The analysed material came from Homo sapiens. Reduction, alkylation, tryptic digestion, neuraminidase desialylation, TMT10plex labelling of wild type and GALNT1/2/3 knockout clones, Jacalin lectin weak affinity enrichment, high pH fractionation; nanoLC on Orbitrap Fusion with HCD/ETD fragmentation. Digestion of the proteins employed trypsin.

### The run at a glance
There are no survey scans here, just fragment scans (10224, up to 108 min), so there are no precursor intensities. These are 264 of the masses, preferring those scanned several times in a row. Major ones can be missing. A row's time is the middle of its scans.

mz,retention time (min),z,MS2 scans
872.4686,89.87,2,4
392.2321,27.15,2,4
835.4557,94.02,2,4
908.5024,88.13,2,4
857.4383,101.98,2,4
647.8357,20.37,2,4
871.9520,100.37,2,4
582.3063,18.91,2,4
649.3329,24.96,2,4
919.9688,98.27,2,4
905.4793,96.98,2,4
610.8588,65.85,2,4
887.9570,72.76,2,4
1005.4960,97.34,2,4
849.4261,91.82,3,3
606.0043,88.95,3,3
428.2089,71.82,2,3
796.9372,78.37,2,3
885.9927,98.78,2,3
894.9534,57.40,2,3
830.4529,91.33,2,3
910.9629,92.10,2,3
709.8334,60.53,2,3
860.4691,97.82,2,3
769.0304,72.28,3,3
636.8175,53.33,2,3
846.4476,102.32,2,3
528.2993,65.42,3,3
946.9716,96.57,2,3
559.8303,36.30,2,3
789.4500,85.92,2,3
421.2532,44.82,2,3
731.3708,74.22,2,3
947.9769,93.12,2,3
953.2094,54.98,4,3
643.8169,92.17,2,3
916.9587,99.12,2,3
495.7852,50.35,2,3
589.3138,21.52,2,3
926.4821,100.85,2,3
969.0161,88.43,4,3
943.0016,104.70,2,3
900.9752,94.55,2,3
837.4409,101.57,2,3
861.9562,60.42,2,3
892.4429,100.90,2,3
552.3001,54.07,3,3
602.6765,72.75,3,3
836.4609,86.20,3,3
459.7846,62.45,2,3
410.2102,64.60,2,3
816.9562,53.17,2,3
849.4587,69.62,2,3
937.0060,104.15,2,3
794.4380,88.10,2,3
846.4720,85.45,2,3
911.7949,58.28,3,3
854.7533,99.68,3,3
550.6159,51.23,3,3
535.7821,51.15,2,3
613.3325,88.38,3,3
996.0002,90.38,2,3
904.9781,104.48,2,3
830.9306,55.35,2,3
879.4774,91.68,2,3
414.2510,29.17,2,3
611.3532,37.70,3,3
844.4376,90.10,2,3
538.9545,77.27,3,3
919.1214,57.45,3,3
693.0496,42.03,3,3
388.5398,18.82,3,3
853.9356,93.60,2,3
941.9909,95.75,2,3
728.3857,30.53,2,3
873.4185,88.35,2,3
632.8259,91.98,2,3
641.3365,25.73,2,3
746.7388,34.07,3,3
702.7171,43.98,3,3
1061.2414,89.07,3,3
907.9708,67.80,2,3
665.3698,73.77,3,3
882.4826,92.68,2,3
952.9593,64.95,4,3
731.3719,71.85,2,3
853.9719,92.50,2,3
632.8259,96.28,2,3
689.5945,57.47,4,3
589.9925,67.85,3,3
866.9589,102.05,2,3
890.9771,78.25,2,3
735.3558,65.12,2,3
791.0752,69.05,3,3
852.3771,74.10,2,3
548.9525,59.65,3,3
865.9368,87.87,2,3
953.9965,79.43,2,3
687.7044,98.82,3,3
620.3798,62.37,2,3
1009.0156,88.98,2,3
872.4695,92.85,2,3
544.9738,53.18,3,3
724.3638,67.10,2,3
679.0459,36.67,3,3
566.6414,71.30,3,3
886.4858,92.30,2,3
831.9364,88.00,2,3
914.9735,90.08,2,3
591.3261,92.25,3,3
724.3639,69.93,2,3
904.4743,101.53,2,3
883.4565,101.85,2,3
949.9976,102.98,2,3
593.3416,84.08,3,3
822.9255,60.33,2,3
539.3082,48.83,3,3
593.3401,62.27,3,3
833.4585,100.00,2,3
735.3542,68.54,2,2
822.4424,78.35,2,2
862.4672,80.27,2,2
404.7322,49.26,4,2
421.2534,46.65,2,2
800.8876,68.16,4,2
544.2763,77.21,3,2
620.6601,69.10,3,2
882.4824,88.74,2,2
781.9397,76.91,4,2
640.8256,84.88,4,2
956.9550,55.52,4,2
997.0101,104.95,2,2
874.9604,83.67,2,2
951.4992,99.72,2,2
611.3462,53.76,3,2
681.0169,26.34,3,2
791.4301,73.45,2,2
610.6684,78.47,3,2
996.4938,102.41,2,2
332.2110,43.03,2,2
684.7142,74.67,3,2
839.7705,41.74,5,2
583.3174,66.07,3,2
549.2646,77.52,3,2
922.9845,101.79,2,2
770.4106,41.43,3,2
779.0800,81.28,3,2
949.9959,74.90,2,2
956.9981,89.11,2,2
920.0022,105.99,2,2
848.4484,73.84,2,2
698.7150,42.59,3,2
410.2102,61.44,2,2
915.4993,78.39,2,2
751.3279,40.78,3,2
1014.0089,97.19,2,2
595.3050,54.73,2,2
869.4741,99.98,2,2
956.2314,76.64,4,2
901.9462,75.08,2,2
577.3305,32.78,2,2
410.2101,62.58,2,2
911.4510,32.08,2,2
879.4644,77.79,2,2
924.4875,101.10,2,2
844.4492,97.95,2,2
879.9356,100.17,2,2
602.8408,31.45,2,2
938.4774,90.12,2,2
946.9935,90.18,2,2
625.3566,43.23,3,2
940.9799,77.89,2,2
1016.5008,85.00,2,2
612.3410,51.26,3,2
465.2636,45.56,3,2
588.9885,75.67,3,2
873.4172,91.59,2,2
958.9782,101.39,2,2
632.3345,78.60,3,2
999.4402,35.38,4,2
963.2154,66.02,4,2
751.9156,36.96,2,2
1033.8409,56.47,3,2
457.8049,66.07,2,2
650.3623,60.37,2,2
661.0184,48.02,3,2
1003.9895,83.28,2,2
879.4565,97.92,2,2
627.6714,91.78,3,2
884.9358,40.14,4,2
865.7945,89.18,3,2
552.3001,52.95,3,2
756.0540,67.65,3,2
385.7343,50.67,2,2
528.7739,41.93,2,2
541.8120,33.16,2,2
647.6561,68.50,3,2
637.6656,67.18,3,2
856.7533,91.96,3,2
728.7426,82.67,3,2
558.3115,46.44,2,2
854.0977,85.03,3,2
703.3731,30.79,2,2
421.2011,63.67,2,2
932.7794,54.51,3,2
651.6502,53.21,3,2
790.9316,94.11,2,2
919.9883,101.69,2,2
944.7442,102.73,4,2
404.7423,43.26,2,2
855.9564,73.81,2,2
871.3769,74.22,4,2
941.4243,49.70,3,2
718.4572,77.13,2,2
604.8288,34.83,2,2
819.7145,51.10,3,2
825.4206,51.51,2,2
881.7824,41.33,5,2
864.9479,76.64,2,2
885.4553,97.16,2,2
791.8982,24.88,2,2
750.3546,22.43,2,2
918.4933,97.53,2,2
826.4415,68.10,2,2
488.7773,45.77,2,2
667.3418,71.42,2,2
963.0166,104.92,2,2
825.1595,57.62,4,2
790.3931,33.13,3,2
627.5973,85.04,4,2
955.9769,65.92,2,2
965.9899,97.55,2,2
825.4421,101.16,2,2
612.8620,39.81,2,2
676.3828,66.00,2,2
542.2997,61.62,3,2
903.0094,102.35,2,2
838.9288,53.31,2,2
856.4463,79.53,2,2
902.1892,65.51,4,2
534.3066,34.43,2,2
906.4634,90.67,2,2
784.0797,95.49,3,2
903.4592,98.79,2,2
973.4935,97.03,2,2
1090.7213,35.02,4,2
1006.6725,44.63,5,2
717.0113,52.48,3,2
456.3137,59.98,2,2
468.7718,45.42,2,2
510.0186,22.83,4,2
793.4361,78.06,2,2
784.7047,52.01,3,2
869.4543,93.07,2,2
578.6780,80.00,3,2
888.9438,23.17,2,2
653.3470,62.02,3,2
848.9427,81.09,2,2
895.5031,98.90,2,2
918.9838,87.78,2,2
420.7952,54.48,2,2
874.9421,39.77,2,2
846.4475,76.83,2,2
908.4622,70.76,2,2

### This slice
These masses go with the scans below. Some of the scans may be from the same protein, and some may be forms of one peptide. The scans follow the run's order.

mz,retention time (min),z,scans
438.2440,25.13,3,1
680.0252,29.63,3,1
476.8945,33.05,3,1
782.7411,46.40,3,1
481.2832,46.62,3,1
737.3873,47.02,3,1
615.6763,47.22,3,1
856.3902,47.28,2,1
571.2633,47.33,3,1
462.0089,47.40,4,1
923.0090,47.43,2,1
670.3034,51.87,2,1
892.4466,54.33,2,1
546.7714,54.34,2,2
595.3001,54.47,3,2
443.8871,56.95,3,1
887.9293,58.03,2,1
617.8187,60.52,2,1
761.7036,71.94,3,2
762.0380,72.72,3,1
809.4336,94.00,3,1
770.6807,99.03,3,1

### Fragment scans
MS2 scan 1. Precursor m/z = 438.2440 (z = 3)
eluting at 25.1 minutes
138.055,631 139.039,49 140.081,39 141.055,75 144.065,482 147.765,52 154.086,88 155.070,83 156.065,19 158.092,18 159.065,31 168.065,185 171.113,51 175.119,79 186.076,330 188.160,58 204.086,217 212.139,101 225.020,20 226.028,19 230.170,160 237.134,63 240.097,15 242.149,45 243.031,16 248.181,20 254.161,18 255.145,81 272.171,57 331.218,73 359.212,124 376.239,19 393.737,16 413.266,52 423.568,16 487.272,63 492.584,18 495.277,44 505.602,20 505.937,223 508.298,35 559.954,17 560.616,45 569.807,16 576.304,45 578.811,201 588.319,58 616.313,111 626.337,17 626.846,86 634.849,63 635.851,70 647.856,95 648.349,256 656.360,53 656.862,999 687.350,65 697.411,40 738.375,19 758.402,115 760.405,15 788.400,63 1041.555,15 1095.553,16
Matched peaks:
* 175.119 = y(1) +R
* 272.171 = y(2) +P
* 697.411 = y(6)
* 359.212 = b(1) +(+229.16)-E
* 487.272 = b(2) +Q
* 616.313 = b(3) +E
* 687.350 = b(4) +A
* 788.400 = b(5) +T
* 1041.555 = b(7) +PR
* 569.807 = b(8)^2 +P
* 158.092 = y(1)-NH3
* 254.161 = y(2)-H2O
* 255.145 = y(2)-NH3
* 508.298 = y(4)-NH3
* 331.218 = a(1)
* 588.319 = a(3)
* 760.405 = a(5)
* 656.862 = p^2
* 230.170 = whole tag
Suggested sequence: (+229.16)-EQEATPRPR (90%)

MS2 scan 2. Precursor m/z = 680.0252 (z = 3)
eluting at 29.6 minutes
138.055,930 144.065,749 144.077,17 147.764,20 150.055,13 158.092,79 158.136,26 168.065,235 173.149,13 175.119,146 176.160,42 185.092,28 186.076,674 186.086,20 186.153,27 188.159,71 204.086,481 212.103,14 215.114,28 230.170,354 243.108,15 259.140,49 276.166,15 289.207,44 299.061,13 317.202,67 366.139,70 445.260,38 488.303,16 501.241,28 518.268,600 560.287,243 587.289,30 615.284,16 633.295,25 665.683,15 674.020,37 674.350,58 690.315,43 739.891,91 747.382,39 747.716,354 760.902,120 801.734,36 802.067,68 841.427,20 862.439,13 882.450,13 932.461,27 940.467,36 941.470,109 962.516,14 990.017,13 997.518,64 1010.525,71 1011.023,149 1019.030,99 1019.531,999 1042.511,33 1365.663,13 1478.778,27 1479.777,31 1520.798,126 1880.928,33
Matched peaks:
* 175.119 = y(1) +R
* 276.166 = y(2) +T
* 518.268 = y(5) +GGQ
* 633.295 = y(6) +N(+0.98)
* 690.315 = y(7) +G
* 1478.778 = y(12)
* 739.891 = y(12)^2
* 317.202 = b(1) +(+229.16)-S
* 445.260 = b(2) +Q
* 560.287 = b(3) +D
* 1520.798 = b(10)
* 760.902 = b(10)^2
* 158.092 = y(1)-NH3
* 259.140 = y(2)-NH3
* 501.241 = y(5)-NH3
* 615.284 = y(6)-H2O
* 289.207 = a(1)
* 674.020 = p-H2O^3
* 674.350 = p-NH3^3
* 1019.531 = p^2
* 243.108 = internal GGQ
* 230.170 = whole tag
* 1479.777 = y(12) iso1
Suggested sequence: (+229.16)-SQDTK(+229.16)TTQGN(+0.98)GGQTR (99%)

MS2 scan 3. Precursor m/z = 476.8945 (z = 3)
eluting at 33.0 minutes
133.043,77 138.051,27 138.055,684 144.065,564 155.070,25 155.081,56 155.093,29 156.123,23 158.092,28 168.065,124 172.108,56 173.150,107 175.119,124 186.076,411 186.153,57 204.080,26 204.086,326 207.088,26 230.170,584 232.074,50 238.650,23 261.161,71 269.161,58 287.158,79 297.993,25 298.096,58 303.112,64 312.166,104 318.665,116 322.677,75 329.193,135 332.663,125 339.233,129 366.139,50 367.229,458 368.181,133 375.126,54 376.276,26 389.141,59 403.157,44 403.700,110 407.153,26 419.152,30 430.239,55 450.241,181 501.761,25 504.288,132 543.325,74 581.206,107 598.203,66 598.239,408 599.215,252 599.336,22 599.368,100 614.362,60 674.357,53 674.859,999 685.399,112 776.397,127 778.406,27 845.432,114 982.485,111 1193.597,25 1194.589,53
Matched peaks:
* 175.119 = y(1) +R
* 329.193 = y(3) +PG
* 367.229 = b(1) +(+229.16)-H
* 504.288 = b(2) +H
* 332.663 = b(3)^2 +C(+57.02)
* 368.181 = b(4)^2 +A
* 403.700 = b(5)^2 +A
* 158.092 = y(1)-NH3
* 312.166 = y(3)-NH3
* 501.761 = b(7)-H3PO4^2
* 339.233 = a(1)
* 133.043 = imm. C(cam)
* 230.170 = whole tag
Suggested sequence: (+229.16)-HHC(+57.02)AAIT(+79.97)PGR (90%)

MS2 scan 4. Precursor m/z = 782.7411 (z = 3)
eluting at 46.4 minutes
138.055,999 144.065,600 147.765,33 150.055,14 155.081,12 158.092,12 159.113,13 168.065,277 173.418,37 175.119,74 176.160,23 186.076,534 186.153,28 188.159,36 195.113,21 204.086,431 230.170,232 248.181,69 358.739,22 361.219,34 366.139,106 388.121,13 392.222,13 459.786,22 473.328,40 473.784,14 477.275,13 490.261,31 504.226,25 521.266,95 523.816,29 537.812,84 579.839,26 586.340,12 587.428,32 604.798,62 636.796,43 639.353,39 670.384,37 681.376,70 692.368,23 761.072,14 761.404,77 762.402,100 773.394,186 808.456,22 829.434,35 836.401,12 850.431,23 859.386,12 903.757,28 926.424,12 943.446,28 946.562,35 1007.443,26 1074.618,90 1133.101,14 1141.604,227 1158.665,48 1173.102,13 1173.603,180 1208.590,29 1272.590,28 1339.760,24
Matched peaks:
* 175.119 = y(1) +R
* 361.219 = y(3) +SV
* 490.261 = y(4) +E
* 1007.443 = y(9)
* 504.226 = y(9)^2
* 1272.590 = y(12) +PPA
* 636.796 = y(12)^2
* 587.428 = b(1) +(+229.16)-K(+229.16)
* 358.739 = b(2)^2 +E
* 946.562 = b(4) +TE
* 473.784 = b(4)^2
* 1074.618 = b(5) +Q
* 537.812 = b(5)^2
* 586.340 = b(6)^2 +P
* 1339.760 = b(8) +PA
* 670.384 = b(8)^2
* 158.092 = y(1)-NH3
* 943.446 = y(9)-CH4SO
* 1208.590 = y(12)-CH4SO
* 604.798 = y(12)-CH4SO^2
* 761.404 = p-CH4SO^3
* 1173.603 = p^2
* 230.170 = whole tag
Suggested sequence: (+229.16)-K(+229.16)ETEQPPAPGSM(+15.99)EESVR (85%)

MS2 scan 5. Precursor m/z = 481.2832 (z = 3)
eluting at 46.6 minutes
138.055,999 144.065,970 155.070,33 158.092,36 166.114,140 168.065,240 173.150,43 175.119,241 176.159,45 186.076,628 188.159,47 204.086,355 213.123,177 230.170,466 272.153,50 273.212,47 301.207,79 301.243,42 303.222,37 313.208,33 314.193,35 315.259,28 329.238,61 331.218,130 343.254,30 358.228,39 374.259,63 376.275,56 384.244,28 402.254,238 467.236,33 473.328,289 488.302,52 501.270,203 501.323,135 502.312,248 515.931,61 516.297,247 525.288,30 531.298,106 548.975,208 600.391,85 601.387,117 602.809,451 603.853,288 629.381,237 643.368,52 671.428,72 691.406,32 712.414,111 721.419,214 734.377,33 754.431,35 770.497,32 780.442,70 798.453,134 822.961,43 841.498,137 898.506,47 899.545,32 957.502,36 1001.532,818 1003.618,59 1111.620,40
Matched peaks:
* 175.119 = y(1) +R
* 166.114 = y(2)^2 +R
* 272.153 = y(4)^2 +PD
* 331.218 = b(1) +(+229.16)-T
* 402.254 = b(2) +A
* 501.323 = b(3) +V
* 600.391 = b(4) +V
* 671.428 = b(5) +A
* 770.497 = b(6) +V
* 899.545 = b(7) +E
* 1111.620 = b(9) +PD
* 158.092 = y(1)-NH3
* 313.208 = y(2)-H2O
* 314.193 = y(2)-NH3
* 525.288 = y(4)-H2O
* 384.244 = b(2)-H2O
* 303.222 = a(1)
* 374.259 = a(2)
* 473.328 = a(3)
* 721.419 = p^2
* 230.170 = whole tag
Suggested sequence: (+229.16)-TAVVAVEPDRR (99%)

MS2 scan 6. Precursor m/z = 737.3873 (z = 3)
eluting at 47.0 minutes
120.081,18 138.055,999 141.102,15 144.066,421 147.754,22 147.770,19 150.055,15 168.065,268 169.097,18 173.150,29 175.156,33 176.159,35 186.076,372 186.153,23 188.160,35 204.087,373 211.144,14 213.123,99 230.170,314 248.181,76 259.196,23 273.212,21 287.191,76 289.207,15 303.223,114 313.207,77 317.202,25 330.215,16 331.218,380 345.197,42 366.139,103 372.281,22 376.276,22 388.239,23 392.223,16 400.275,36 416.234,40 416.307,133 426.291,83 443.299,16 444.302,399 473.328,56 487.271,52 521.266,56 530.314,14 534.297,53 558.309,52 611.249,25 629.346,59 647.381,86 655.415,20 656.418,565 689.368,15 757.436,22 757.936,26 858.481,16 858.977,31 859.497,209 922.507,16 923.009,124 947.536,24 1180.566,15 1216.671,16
Matched peaks:
* 376.276 = y(1) +K(+229.16)
* 947.536 = y(8)
* 1216.671 = y(11) +PAT
* 345.197 = b(1) +(+229.16)-D
* 416.234 = b(2) +A
* 487.271 = b(3) +A
* 558.309 = b(4) +A
* 629.346 = b(5) +A
* 317.202 = a(1)
* 388.239 = a(2)
* 530.314 = a(4)
* 138.055 = HexNAc fragment
* 144.066 = HexNAc fragment
* 168.065 = HexNAc-2H2O
* 186.076 = HexNAc-H2O
* 204.087 = HexNAc
* 366.139 = HexHexNAc
* 923.009 = Y0^2
* 141.102 = internal AP-CO
* 169.097 = internal AP
* 230.170 = whole tag
Suggested sequence: (+229.16)-DAAAAPATPATGTGSK(+229.16) with O-linked sugar of composition HexNAc1Hex1 (+365.132 Da); the site is not settled (90%)

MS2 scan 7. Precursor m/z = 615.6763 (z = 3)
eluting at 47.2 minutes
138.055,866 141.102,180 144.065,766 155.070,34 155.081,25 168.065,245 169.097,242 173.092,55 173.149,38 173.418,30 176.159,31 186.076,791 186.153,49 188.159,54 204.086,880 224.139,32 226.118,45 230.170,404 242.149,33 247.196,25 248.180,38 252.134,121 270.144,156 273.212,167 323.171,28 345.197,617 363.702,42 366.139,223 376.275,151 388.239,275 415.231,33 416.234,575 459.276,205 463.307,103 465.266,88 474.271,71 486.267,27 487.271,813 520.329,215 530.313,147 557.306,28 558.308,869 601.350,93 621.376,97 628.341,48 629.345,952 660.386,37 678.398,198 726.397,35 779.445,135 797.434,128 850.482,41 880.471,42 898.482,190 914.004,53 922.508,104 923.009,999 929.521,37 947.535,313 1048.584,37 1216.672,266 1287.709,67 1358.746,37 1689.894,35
Matched peaks:
* 376.275 = y(1) +K(+229.16)
* 463.307 = y(2) +S
* 520.329 = y(3) +G
* 621.376 = y(4) +T
* 678.398 = y(5) +G
* 779.445 = y(6) +T
* 850.482 = y(7) +A
* 947.535 = y(8) +P
* 474.271 = y(8)^2
* 1048.584 = y(9) +T
* 1216.672 = y(11) +PA
* 1287.709 = y(12) +A
* 1358.746 = y(13) +A
* 345.197 = b(1) +(+229.16)-D
* 416.234 = b(2) +A
* 487.271 = b(3) +A
* 558.308 = b(4) +A
* 629.345 = b(5) +A
* 726.397 = b(6) +P
* 797.434 = b(7) +A
* 898.482 = b(8) +T
* 660.386 = y(5)-H2O
* 929.521 = y(8)-H2O
* 465.266 = y(8)-H2O^2
* 880.471 = b(8)-H2O
* 388.239 = a(2)
* 459.276 = a(3)
* 530.313 = a(4)
* 601.350 = a(5)
* 923.009 = p^2
* 141.102 = internal AP-CO
* 155.081 = internal AT-H2O
* 169.097 = internal AP
* 173.092 = internal AT
* 252.134 = internal PAT-H2O
* 270.144 = internal PAT
* 230.170 = whole tag
Suggested sequence: (+229.16)-DAAAAPATPATGTGSK(+229.16) (99%)

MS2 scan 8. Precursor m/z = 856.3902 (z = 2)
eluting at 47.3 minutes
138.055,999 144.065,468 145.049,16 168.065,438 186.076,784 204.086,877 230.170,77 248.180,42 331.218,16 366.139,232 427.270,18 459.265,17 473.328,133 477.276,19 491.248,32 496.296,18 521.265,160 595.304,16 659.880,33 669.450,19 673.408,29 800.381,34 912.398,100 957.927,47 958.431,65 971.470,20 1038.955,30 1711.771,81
Matched peaks:
* 912.398 = y(8)
* 331.218 = b(1) +(+229.16)-T
* 491.248 = b(2) +C(+57.02)
* 800.381 = b(5) +PPN(+0.98)
* 1711.771 = p
* 230.170 = whole tag
Suggested sequence: (+229.16)-TC(+57.02)PPN(+0.98)QFSC(+57.02)ASGR (70%)

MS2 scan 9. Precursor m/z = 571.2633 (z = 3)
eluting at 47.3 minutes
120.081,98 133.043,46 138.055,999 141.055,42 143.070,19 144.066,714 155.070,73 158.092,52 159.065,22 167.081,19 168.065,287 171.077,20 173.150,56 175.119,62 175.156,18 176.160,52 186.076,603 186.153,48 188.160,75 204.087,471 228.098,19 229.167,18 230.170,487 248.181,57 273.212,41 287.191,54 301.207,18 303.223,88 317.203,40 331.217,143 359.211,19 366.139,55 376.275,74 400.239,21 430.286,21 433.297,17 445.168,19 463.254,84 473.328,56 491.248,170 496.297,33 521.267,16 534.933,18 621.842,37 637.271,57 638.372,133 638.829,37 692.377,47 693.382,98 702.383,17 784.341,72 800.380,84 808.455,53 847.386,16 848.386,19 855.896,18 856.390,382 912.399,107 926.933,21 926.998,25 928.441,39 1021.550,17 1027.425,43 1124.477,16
Matched peaks:
* 175.119 = y(1) +R
* 637.271 = y(6)
* 784.341 = y(7) +F
* 912.399 = y(8) +Q
* 1027.425 = y(9) +N(+0.98)
* 1124.477 = y(10) +P
* 331.217 = b(1) +(+229.16)-T
* 491.248 = b(2) +C(+57.02)
* 800.380 = b(5) +PPN(+0.98)
* 928.441 = b(6) +Q
* 158.092 = y(1)-NH3
* 303.223 = a(1)
* 463.254 = a(2)
* 856.390 = p^2
* 120.081 = imm. F
* 133.043 = imm. C(cam)
* 230.170 = whole tag
Suggested sequence: (+229.16)-TC(+57.02)PPN(+0.98)QFSC(+57.02)ASGR (99%)

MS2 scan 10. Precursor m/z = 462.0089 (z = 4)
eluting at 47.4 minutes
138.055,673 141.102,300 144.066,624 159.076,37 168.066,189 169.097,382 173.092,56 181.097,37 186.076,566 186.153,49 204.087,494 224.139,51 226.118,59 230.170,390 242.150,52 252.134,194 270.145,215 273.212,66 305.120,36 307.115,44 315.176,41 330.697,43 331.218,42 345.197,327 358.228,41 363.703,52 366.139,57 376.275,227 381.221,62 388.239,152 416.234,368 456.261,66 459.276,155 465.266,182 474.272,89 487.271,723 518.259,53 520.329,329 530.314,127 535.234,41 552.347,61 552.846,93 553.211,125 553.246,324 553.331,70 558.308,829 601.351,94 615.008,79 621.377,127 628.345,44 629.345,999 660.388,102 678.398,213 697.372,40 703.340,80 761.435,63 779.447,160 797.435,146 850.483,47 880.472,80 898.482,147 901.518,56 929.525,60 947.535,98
Same neutral mass as scan 7, in a different charge state and at about the same time. Recurring here: scan 7's y(1), y(3), y(4), y(5), y(6), y(7), y(8) and y(8)^2.
Matched peaks:
* 376.275 = y(1) +K(+229.16)
* 520.329 = y(3) +GS
* 621.377 = y(4) +T
* 678.398 = y(5) +G
* 779.447 = y(6) +T
* 850.483 = y(7) +A
* 947.535 = y(8) +P
* 474.272 = y(8)^2
* 345.197 = b(1) +(+229.16)-D
* 416.234 = b(2) +A
* 487.271 = b(3) +A
* 558.308 = b(4) +A
* 629.345 = b(5) +A
* 797.435 = b(7) +PA
* 898.482 = b(8) +T
* 660.388 = y(5)-H2O
* 330.697 = y(5)-H2O^2
* 761.435 = y(6)-H2O
* 381.221 = y(6)-H2O^2
* 929.525 = y(8)-H2O
* 465.266 = y(8)-H2O^2
* 880.472 = b(8)-H2O
* 388.239 = a(2)
* 459.276 = a(3)
* 530.314 = a(4)
* 601.351 = a(5)
* 141.102 = internal AP-CO
* 159.076 = internal TG
* 169.097 = internal AP
* 173.092 = internal AT
* 252.134 = internal PAT-H2O
* 270.145 = internal PAT
* 230.170 = whole tag
Suggested sequence: (+229.16)-DAAAAPATPATGTGSK(+229.16) (99%)

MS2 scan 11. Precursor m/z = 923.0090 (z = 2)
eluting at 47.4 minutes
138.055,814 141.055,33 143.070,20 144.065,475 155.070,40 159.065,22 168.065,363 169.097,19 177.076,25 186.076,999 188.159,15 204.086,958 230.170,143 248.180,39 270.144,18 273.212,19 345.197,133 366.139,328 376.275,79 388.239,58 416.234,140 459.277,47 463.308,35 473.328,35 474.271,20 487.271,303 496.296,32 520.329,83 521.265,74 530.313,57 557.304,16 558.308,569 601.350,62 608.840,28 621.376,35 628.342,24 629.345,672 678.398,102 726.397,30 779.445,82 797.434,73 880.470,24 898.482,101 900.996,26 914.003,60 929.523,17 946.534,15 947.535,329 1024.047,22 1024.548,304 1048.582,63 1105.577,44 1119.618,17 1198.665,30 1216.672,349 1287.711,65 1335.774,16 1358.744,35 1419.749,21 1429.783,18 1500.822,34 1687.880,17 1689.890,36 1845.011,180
Same neutral mass as scan 10, in a different charge state and at about the same time. Recurring here: that scan's b(8), y(1), y(3), y(4), y(5), y(6), y(8) and y(8)^2.
Matched peaks:
* 376.275 = y(1) +K(+229.16)
* 463.308 = y(2) +S
* 520.329 = y(3) +G
* 621.376 = y(4) +T
* 678.398 = y(5) +G
* 779.445 = y(6) +T
* 947.535 = y(8) +PA
* 474.271 = y(8)^2
* 1048.582 = y(9) +T
* 1119.618 = y(10) +A
* 1216.672 = y(11) +P
* 608.840 = y(11)^2
* 1287.711 = y(12) +A
* 1358.744 = y(13) +A
* 1429.783 = y(14) +A
* 1500.822 = y(15) +A
* 345.197 = b(1) +(+229.16)-D
* 416.234 = b(2) +A
* 487.271 = b(3) +A
* 558.308 = b(4) +A
* 629.345 = b(5) +A
* 726.397 = b(6) +P
* 797.434 = b(7) +A
* 898.482 = b(8) +T
* 929.523 = y(8)-H2O
* 1198.665 = y(11)-H2O
* 880.470 = b(8)-H2O
* 388.239 = a(2)
* 459.277 = a(3)
* 530.313 = a(4)
* 601.350 = a(5)
* 914.003 = p-H2O^2
* 1845.011 = p
* 169.097 = internal AP
* 270.144 = internal PAT
* 230.170 = whole tag
Suggested sequence: (+229.16)-DAAAAPATPATGTGSK(+229.16) (99%)

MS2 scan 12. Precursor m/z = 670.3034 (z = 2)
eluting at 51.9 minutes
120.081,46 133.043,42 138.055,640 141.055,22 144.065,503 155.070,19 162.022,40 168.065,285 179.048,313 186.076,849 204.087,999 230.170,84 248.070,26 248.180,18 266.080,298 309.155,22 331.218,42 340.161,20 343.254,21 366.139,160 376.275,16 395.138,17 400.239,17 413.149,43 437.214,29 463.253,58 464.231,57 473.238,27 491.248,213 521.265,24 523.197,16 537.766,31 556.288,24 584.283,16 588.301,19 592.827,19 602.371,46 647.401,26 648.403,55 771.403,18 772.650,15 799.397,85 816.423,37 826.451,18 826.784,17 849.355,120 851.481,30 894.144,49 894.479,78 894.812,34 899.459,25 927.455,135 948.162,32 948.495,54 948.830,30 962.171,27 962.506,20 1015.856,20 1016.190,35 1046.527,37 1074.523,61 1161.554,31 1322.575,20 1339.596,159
Matched peaks:
* 179.048 = y(1) +C(+57.02)
* 266.080 = y(2) +S
* 413.149 = y(3) +F
* 849.355 = y(7)
* 331.218 = b(1) +(+229.16)-T
* 491.248 = b(2) +C(+57.02)
* 588.301 = b(3) +P
* 799.397 = b(5) +PN
* 927.455 = b(6) +Q
* 1074.523 = b(7) +F
* 1161.554 = b(8) +S
* 248.070 = y(2)-H2O
* 395.138 = y(3)-H2O
* 523.197 = y(4)-H2O
* 473.238 = b(2)-H2O
* 463.253 = a(2)
* 771.403 = a(5)
* 899.459 = a(6)
* 1046.527 = a(7)
* 1339.596 = p
* 309.155 = internal PPN
* 340.161 = internal PNQ
* 437.214 = internal PPNQ
* 584.283 = internal PPNQF
* 120.081 = imm. F
* 133.043 = imm. C(cam)
* 230.170 = whole tag
Suggested sequence: (+229.16)-TC(+57.02)PPNQFSC(+57.02) (99%)

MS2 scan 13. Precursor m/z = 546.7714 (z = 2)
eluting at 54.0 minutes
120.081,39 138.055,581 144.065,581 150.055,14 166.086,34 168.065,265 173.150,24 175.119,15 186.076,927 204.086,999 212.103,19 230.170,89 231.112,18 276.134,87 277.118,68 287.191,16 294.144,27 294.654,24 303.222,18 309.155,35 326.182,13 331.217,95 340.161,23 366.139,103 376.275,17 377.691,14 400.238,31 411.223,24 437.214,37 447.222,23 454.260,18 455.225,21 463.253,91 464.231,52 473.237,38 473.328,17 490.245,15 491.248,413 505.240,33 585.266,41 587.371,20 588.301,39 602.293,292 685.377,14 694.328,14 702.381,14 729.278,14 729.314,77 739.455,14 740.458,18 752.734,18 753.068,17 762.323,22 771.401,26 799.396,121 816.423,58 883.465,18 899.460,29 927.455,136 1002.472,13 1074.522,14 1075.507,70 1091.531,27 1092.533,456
Compared with scan 12, this peptide measures about 247.06 Da lighter. Shared peaks include scan 12's b(1), b(2), b(3), b(5) and b(6). Moved by the same mass: scan 12's y(3) to 166.086 (y(1) here), y(7) to 602.293 (y(5) here).
Matched peaks:
* 166.086 = y(1) +F
* 294.144 = y(2) +Q
* 505.240 = y(4) +PN
* 602.293 = y(5) +P
* 762.323 = y(6) +C(+57.02)
* 331.217 = b(1) +(+229.16)-T
* 491.248 = b(2) +C(+57.02)
* 588.301 = b(3) +P
* 799.396 = b(5) +PN
* 927.455 = b(6) +Q
* 276.134 = y(2)-H2O
* 277.118 = y(2)-NH3
* 585.266 = y(5)-NH3
* 473.237 = b(2)-H2O
* 303.222 = a(1)
* 463.253 = a(2)
* 771.401 = a(5)
* 899.460 = a(6)
* 1092.533 = p
* 309.155 = internal PPN
* 340.161 = internal PNQ
* 437.214 = internal PPNQ
* 120.081 = imm. F
* 230.170 = whole tag
Suggested sequence: (+229.16)-TC(+57.02)PPNQF (98%)

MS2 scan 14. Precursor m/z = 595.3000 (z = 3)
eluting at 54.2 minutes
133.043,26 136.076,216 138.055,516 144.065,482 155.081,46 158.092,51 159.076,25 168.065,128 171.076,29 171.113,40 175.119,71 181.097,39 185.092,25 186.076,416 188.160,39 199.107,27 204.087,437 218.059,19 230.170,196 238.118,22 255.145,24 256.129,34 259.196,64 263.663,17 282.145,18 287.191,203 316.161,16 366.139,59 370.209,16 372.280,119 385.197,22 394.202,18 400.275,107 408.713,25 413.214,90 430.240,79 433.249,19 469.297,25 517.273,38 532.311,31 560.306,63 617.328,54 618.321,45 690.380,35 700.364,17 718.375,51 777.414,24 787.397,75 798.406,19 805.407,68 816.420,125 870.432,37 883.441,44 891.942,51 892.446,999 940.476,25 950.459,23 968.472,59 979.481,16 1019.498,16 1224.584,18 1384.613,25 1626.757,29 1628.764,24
Matched peaks:
* 175.119 = y(1) +R
* 430.240 = y(4) +PGT
* 517.273 = y(5) +S
* 618.321 = y(6) +T
* 816.420 = y(8) +PT
* 408.713 = y(8)^2
* 979.481 = y(9) +Y
* 1224.584 = y(12) +GTS
* 1384.613 = y(13) +C(+57.02)
* 287.191 = b(1) +(+229.16)-G
* 400.275 = b(2) +I
* 560.306 = b(3) +C(+57.02)
* 617.328 = b(4) +G
* 718.375 = b(5) +T
* 805.407 = b(6) +S
* 968.472 = b(7) +Y
* 158.092 = y(1)-NH3
* 316.161 = y(3)-NH3
* 413.214 = y(4)-NH3
* 798.406 = y(8)-H2O
* 700.364 = b(5)-H2O
* 787.397 = b(6)-H2O
* 950.459 = b(7)-H2O
* 259.196 = a(1)
* 372.280 = a(2)
* 532.311 = a(3)
* 690.380 = a(5)
* 777.414 = a(6)
* 940.476 = a(7)
* 892.446 = p^2
* 238.118 = internal PGT-H2O
* 256.129 = internal PGT
* 133.043 = imm. C(cam)
* 136.076 = imm. Y
* 230.170 = whole tag
Suggested sequence: (+229.16)-GIC(+57.02)GTSYPTTSPGTR (99%)

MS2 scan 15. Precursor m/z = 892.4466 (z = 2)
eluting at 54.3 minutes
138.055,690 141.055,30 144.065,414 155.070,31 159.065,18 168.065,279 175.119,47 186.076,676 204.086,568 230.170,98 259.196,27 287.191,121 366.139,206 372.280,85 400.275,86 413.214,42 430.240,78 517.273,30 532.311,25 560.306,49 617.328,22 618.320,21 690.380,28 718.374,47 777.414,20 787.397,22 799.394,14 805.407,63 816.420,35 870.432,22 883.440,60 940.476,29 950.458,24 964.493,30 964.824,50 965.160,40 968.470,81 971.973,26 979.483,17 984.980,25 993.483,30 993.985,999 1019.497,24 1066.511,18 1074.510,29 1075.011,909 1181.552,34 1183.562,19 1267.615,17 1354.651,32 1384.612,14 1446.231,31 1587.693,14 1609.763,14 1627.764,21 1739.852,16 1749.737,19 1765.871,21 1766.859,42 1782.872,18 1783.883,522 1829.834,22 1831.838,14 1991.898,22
Same neutral mass as scan 14, at another charge and at about the same time. Shared peaks include scan 14's b(7), y(1), y(4), y(5), y(6), y(8), y(9) and y(13).
Matched peaks:
* 175.119 = y(1) +R
* 430.240 = y(4) +PGT
* 517.273 = y(5) +S
* 618.320 = y(6) +T
* 816.420 = y(8) +PT
* 979.483 = y(9) +Y
* 1066.511 = y(10) +S
* 1384.612 = y(13) +C(+57.02)GT
* 287.191 = b(1) +(+229.16)-G
* 400.275 = b(2) +I
* 560.306 = b(3) +C(+57.02)
* 617.328 = b(4) +G
* 718.374 = b(5) +T
* 805.407 = b(6) +S
* 968.470 = b(7) +Y
* 1267.615 = b(10) +PTT
* 1354.651 = b(11) +S
* 1609.763 = b(14) +PGT
* 413.214 = y(4)-NH3
* 799.394 = y(8)-NH3
* 787.397 = b(6)-H2O
* 950.458 = b(7)-H2O
* 259.196 = a(1)
* 372.280 = a(2)
* 532.311 = a(3)
* 690.380 = a(5)
* 777.414 = a(6)
* 940.476 = a(7)
* 883.440 = p-H2O^2
* 1783.883 = p
* 230.170 = whole tag
Suggested sequence: (+229.16)-GIC(+57.02)GTSYPTTSPGTR (99%)

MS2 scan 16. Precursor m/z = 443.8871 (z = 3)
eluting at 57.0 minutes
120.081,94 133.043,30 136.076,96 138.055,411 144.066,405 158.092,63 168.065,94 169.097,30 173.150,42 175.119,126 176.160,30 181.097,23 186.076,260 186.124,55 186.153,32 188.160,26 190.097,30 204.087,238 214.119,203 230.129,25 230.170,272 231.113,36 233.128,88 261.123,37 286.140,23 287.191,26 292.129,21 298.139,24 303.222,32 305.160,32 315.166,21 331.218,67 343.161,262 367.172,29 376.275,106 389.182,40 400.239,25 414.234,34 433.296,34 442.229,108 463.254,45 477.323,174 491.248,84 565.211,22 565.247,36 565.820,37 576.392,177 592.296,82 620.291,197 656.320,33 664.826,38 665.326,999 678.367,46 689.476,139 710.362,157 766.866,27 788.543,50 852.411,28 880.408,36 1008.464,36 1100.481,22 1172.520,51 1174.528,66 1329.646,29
Matched peaks:
* 175.119 = y(1) +R
* 710.362 = y(5)
* 331.218 = b(1) +(+229.16)-T
* 491.248 = b(2) +C(+57.02)
* 620.291 = b(3) +E
* 880.408 = b(5) +PY
* 1008.464 = b(6) +Q
* 158.092 = y(1)-NH3
* 305.160 = y(2)-NH3
* 303.222 = a(1)
* 463.254 = a(2)
* 592.296 = a(3)
* 852.411 = a(5)
* 665.326 = p^2
* 1329.646 = p
* 120.081 = imm. F
* 133.043 = imm. C(cam)
* 136.076 = imm. Y
* 230.170 = whole tag
Suggested sequence: (+229.16)-TC(+57.02)EPYQFR (98%)

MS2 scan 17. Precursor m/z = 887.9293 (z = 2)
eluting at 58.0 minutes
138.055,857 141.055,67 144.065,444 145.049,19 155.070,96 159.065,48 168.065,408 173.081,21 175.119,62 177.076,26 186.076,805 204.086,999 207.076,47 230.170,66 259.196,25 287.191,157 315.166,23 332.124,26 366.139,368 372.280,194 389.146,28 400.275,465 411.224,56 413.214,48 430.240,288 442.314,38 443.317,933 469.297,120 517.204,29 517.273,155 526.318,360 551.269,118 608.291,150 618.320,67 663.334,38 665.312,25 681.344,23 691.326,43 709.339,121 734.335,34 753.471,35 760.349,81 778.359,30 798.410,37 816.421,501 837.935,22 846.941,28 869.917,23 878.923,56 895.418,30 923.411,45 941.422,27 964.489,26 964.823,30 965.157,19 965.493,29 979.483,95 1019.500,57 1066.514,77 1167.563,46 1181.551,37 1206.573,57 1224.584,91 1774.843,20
Against scan 14, the neutral mass is about 9.03 Da lighter. Shared peaks include scan 14's b(2), y(1), y(4), y(5), y(6), y(8), y(9) and y(12). Shifted by that mass: that scan's b(3) to 551.269, b(4) to 608.291, b(5) to 709.339.
Matched peaks:
* 175.119 = y(1) +R
* 430.240 = y(4) +PGT
* 517.273 = y(5) +S
* 618.320 = y(6) +T
* 816.421 = y(8) +PT
* 979.483 = y(9) +Y
* 1066.514 = y(10) +S
* 1167.563 = y(11) +T
* 1224.584 = y(12) +G
* 287.191 = b(1) +(+229.16)-G
* 400.275 = b(2) +I
* 551.269 = b(3) +C(+47.98)
* 608.291 = b(4) +G
* 709.339 = b(5) +T
* 413.214 = y(4)-NH3
* 798.410 = y(8)-H2O
* 1206.573 = y(12)-H2O
* 691.326 = b(5)-H2O
* 778.359 = b(6)-H2O
* 941.422 = b(7)-H2O
* 259.196 = a(1)
* 372.280 = a(2)
* 681.344 = a(5)
* 878.923 = p-H2O^2
* 1774.843 = p
* 230.170 = whole tag
Suggested sequence: (+229.16)-GIC(+47.98)GTSYPTTSPGTR (90%)

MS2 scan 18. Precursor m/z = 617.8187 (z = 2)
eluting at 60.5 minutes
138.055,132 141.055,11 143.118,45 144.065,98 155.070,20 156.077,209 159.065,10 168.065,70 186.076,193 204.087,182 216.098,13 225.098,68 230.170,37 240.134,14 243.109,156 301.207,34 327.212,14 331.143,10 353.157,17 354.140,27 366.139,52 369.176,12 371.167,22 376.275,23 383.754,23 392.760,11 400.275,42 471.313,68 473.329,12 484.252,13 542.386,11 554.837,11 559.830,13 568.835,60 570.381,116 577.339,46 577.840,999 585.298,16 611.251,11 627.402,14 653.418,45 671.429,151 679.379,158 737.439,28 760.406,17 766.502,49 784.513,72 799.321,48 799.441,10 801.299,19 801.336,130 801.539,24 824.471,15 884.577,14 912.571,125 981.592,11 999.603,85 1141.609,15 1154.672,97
Matched peaks:
* 156.077 = y(1) +H
* 243.109 = y(2) +S
* 371.167 = y(3) +Q
* 484.252 = y(4) +L
* 301.207 = b(1) +(+229.16)-A
* 400.275 = b(2) +V
* 471.313 = b(3) +A
* 570.381 = b(4) +V
* 225.098 = y(2)-H2O
* 353.157 = y(3)-H2O
* 354.140 = y(3)-NH3
* 653.418 = b(5)-H3PO4
* 766.502 = b(6)-H3PO4
* 981.592 = b(8)-H3PO4
* 542.386 = a(4)
* 568.835 = p-H3PO4^2
* 230.170 = whole tag
Suggested sequence: (+229.16)-AVAVT(+79.97)LQSH (90%)

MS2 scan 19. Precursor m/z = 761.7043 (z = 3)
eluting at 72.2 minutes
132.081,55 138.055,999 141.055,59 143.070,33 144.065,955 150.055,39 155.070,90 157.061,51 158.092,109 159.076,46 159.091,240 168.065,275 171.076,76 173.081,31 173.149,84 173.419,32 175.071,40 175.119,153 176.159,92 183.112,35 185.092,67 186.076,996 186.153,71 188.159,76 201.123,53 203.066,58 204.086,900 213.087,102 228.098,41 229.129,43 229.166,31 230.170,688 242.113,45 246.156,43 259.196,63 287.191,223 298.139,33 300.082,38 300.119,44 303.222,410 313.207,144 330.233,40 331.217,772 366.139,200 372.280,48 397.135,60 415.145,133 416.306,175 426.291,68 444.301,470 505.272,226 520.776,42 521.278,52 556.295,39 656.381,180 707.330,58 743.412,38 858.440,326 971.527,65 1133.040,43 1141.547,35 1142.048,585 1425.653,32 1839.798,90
Matched peaks:
* 175.119 = y(1) +R
* 246.156 = y(2) +A
* 505.272 = y(5) +STA
* 707.330 = y(7) +SD
* 1425.653 = y(14)
* 1839.798 = y(18)
* 331.217 = b(1) +(+229.16)-T
* 444.301 = b(2) +I
* 656.381 = b(4) +PD
* 743.412 = b(5) +S
* 858.440 = b(6) +D
* 971.527 = b(7) +I
* 158.092 = y(1)-NH3
* 229.129 = y(2)-NH3
* 426.291 = b(2)-H2O
* 303.222 = a(1)
* 416.306 = a(2)
* 1142.048 = p^2
* 300.119 = internal PDS
* 415.145 = internal PDSD
* 159.091 = imm. W
* 230.170 = whole tag
Suggested sequence: (+229.16)-TIPDSDISASSSWSDSTAAR (99%)

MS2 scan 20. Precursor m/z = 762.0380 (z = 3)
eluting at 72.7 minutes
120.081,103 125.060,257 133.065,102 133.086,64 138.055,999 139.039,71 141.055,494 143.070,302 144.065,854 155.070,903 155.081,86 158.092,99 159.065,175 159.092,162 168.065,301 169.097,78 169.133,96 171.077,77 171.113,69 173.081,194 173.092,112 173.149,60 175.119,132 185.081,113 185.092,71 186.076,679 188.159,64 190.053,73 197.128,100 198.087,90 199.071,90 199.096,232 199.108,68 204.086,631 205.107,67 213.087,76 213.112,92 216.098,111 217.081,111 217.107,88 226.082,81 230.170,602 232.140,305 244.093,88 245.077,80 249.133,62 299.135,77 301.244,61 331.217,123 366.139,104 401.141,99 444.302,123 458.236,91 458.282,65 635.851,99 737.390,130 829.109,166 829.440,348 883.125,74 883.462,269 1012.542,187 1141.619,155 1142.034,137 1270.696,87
Matched peaks:
* 175.119 = y(1) +R
* 331.217 = b(1) +(+229.16)-T
* 444.302 = b(2) +I
* 158.092 = y(1)-NH3
* 159.092 = imm. W
* 230.170 = whole tag
Suggested sequence: (+229.16)-TIPDSDISASSSWSDSTAAR selected as M+1 (30%)

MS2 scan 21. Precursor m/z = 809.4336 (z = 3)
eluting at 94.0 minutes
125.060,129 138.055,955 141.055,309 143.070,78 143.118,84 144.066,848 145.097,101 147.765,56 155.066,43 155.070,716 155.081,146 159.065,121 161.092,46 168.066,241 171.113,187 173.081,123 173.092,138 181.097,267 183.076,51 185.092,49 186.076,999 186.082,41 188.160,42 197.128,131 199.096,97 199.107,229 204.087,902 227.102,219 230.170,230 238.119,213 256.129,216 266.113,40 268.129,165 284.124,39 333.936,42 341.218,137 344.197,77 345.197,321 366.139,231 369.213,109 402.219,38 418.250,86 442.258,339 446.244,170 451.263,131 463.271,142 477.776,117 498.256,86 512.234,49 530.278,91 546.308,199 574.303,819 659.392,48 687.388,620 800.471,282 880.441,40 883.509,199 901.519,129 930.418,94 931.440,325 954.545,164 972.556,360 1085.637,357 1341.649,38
Matched peaks:
* 161.092 = y(2) +AA
* 1341.649 = y(14)
* 345.197 = b(1) +(+229.16)-D
* 446.244 = b(2) +T
* 574.303 = b(3) +Q
* 687.388 = b(4) +L
* 800.471 = b(5) +L
* 901.519 = b(6) +T
* 972.556 = b(7) +A
* 1085.637 = b(8) +I
* 883.509 = b(6)-H2O
* 954.545 = b(7)-H2O
* 418.250 = a(2)
* 546.308 = a(3)
* 659.392 = a(4)
* 238.119 = internal PTG-H2O
* 256.129 = internal PTG
* 369.213 = internal PTGL
* 498.256 = internal PTGLE
* 512.234 = internal PTSPE
* 230.170 = whole tag
Suggested sequence: (+229.16)-DTQLLTAIPTSPEPTGLEATAA (90%)

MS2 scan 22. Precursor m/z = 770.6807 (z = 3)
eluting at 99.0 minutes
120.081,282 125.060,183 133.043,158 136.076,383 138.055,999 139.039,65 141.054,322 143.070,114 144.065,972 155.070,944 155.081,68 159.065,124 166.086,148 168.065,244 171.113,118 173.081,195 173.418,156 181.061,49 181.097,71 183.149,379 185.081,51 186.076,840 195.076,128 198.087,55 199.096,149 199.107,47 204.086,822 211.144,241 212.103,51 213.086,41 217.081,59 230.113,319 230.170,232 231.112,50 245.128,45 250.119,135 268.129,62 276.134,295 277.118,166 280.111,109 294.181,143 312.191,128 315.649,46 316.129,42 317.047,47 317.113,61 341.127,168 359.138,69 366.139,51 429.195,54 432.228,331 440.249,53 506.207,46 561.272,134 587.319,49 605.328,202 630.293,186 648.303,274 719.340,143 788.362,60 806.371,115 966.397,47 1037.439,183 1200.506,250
Matched peaks:
* 166.086 = y(1) +F
* 605.328 = y(5)
* 432.228 = b(2) +(+229.16)-SD
* 561.272 = b(3) +E
* 648.303 = b(4) +S
* 719.340 = b(5) +A
* 806.371 = b(6) +S
* 966.397 = b(7) +C(+57.02)
* 1037.439 = b(8) +A
* 1200.506 = b(9) +Y
* 276.134 = y(2)-H2O
* 277.118 = y(2)-NH3
* 587.319 = y(5)-H2O
* 630.293 = b(4)-H2O
* 788.362 = b(6)-H2O
* 294.181 = internal PLT-H2O
* 312.191 = internal PLT
* 341.127 = internal PTC(+57.02)-H2O
* 359.138 = internal PTC(+57.02)
* 440.249 = internal PLTQ
* 506.207 = internal PTC(+57.02)F
* 120.081 = imm. F
* 133.043 = imm. C(cam)
* 136.076 = imm. Y
* 230.170 = whole tag
Suggested sequence: (+229.16)-SDESASC(+57.02)AYPTC(+57.02)FPLTQF (99%)

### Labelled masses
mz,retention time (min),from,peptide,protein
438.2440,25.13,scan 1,(+229.16)-EQEATPRPR,SDC1
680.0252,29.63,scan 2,(+229.16)-SQDTK(+229.16)TTQGN(+0.98)GGQTR,ST6GALNAC1
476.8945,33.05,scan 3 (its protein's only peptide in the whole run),(+229.16)-HHC(+57.02)AAIT(+79.97)PGR,GLG1 (rests on one peptide)
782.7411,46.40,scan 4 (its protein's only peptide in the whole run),(+229.16)-K(+229.16)ETEQPPAPGSM(+15.99)EESVR,CHST12 (rests on one peptide)
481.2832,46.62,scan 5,(+229.16)-TAVVAVEPDRR,SDC1
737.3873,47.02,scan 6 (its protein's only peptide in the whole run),"(+229.16)-DAAAAPATPATGTGSK(+229.16) and O-linked sugar of composition HexNAc1Hex1 (+365.132 Da), position not fixed by the fragments",OLFML2A (rests on one peptide)
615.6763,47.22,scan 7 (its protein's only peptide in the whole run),(+229.16)-DAAAAPATPATGTGSK(+229.16),OLFML2A (rests on one peptide)
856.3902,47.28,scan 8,(+229.16)-TC(+57.02)PPN(+0.98)QFSC(+57.02)ASGR (uncertain),"LRP1, if the peptide is right"
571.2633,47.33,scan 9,(+229.16)-TC(+57.02)PPN(+0.98)QFSC(+57.02)ASGR,LRP1
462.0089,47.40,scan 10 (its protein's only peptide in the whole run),(+229.16)-DAAAAPATPATGTGSK(+229.16),OLFML2A (rests on one peptide)
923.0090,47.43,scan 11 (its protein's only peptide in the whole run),(+229.16)-DAAAAPATPATGTGSK(+229.16),OLFML2A (rests on one peptide)
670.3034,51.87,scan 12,(+229.16)-TC(+57.02)PPNQFSC(+57.02),LRP1
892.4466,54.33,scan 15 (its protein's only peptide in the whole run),(+229.16)-GIC(+57.02)GTSYPTTSPGTR,DSG3 (rests on one peptide)
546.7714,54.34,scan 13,(+229.16)-TC(+57.02)PPNQF,LRP1
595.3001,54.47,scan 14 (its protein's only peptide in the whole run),(+229.16)-GIC(+57.02)GTSYPTTSPGTR,DSG3 (rests on one peptide)
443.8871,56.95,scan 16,(+229.16)-TC(+57.02)EPYQFR,LRP1
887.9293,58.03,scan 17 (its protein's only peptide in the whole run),(+229.16)-GIC(+47.98)GTSYPTTSPGTR,DSG3 (rests on one peptide)
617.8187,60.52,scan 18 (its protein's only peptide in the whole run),(+229.16)-AVAVT(+79.97)LQSH,YIPF3 (rests on one peptide)
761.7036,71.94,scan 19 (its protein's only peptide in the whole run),(+229.16)-TIPDSDISASSSWSDSTAAR,DDR1 (rests on one peptide)
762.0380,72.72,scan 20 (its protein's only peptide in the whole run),(+229.16)-TIPDSDISASSSWSDSTAAR selected as M+1 (only a guess),"DDR1, if the peptide is right (rests on one peptide)"
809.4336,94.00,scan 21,(+229.16)-DTQLLTAIPTSPEPTGLEATAA,SDC1
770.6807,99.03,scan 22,(+229.16)-SDESASC(+57.02)AYPTC(+57.02)FPLTQF,LRP1

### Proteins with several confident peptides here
- Scans 1, 5 and 21: 3 peptides of Syndecan-1 (SDC1, P18827). These scans cover residues 67-88, 118-126 and 220-230 of its 310 residues.
- Scans 9, 12, 13, 16 and 22: 5 peptides of Prolow-density lipoprotein receptor-related protein 1 (LRP1, Q07954). These scans cover residues 935-947, 965-982 and 3535-3542 of its 4544 residues. Scan 8 may belong here too.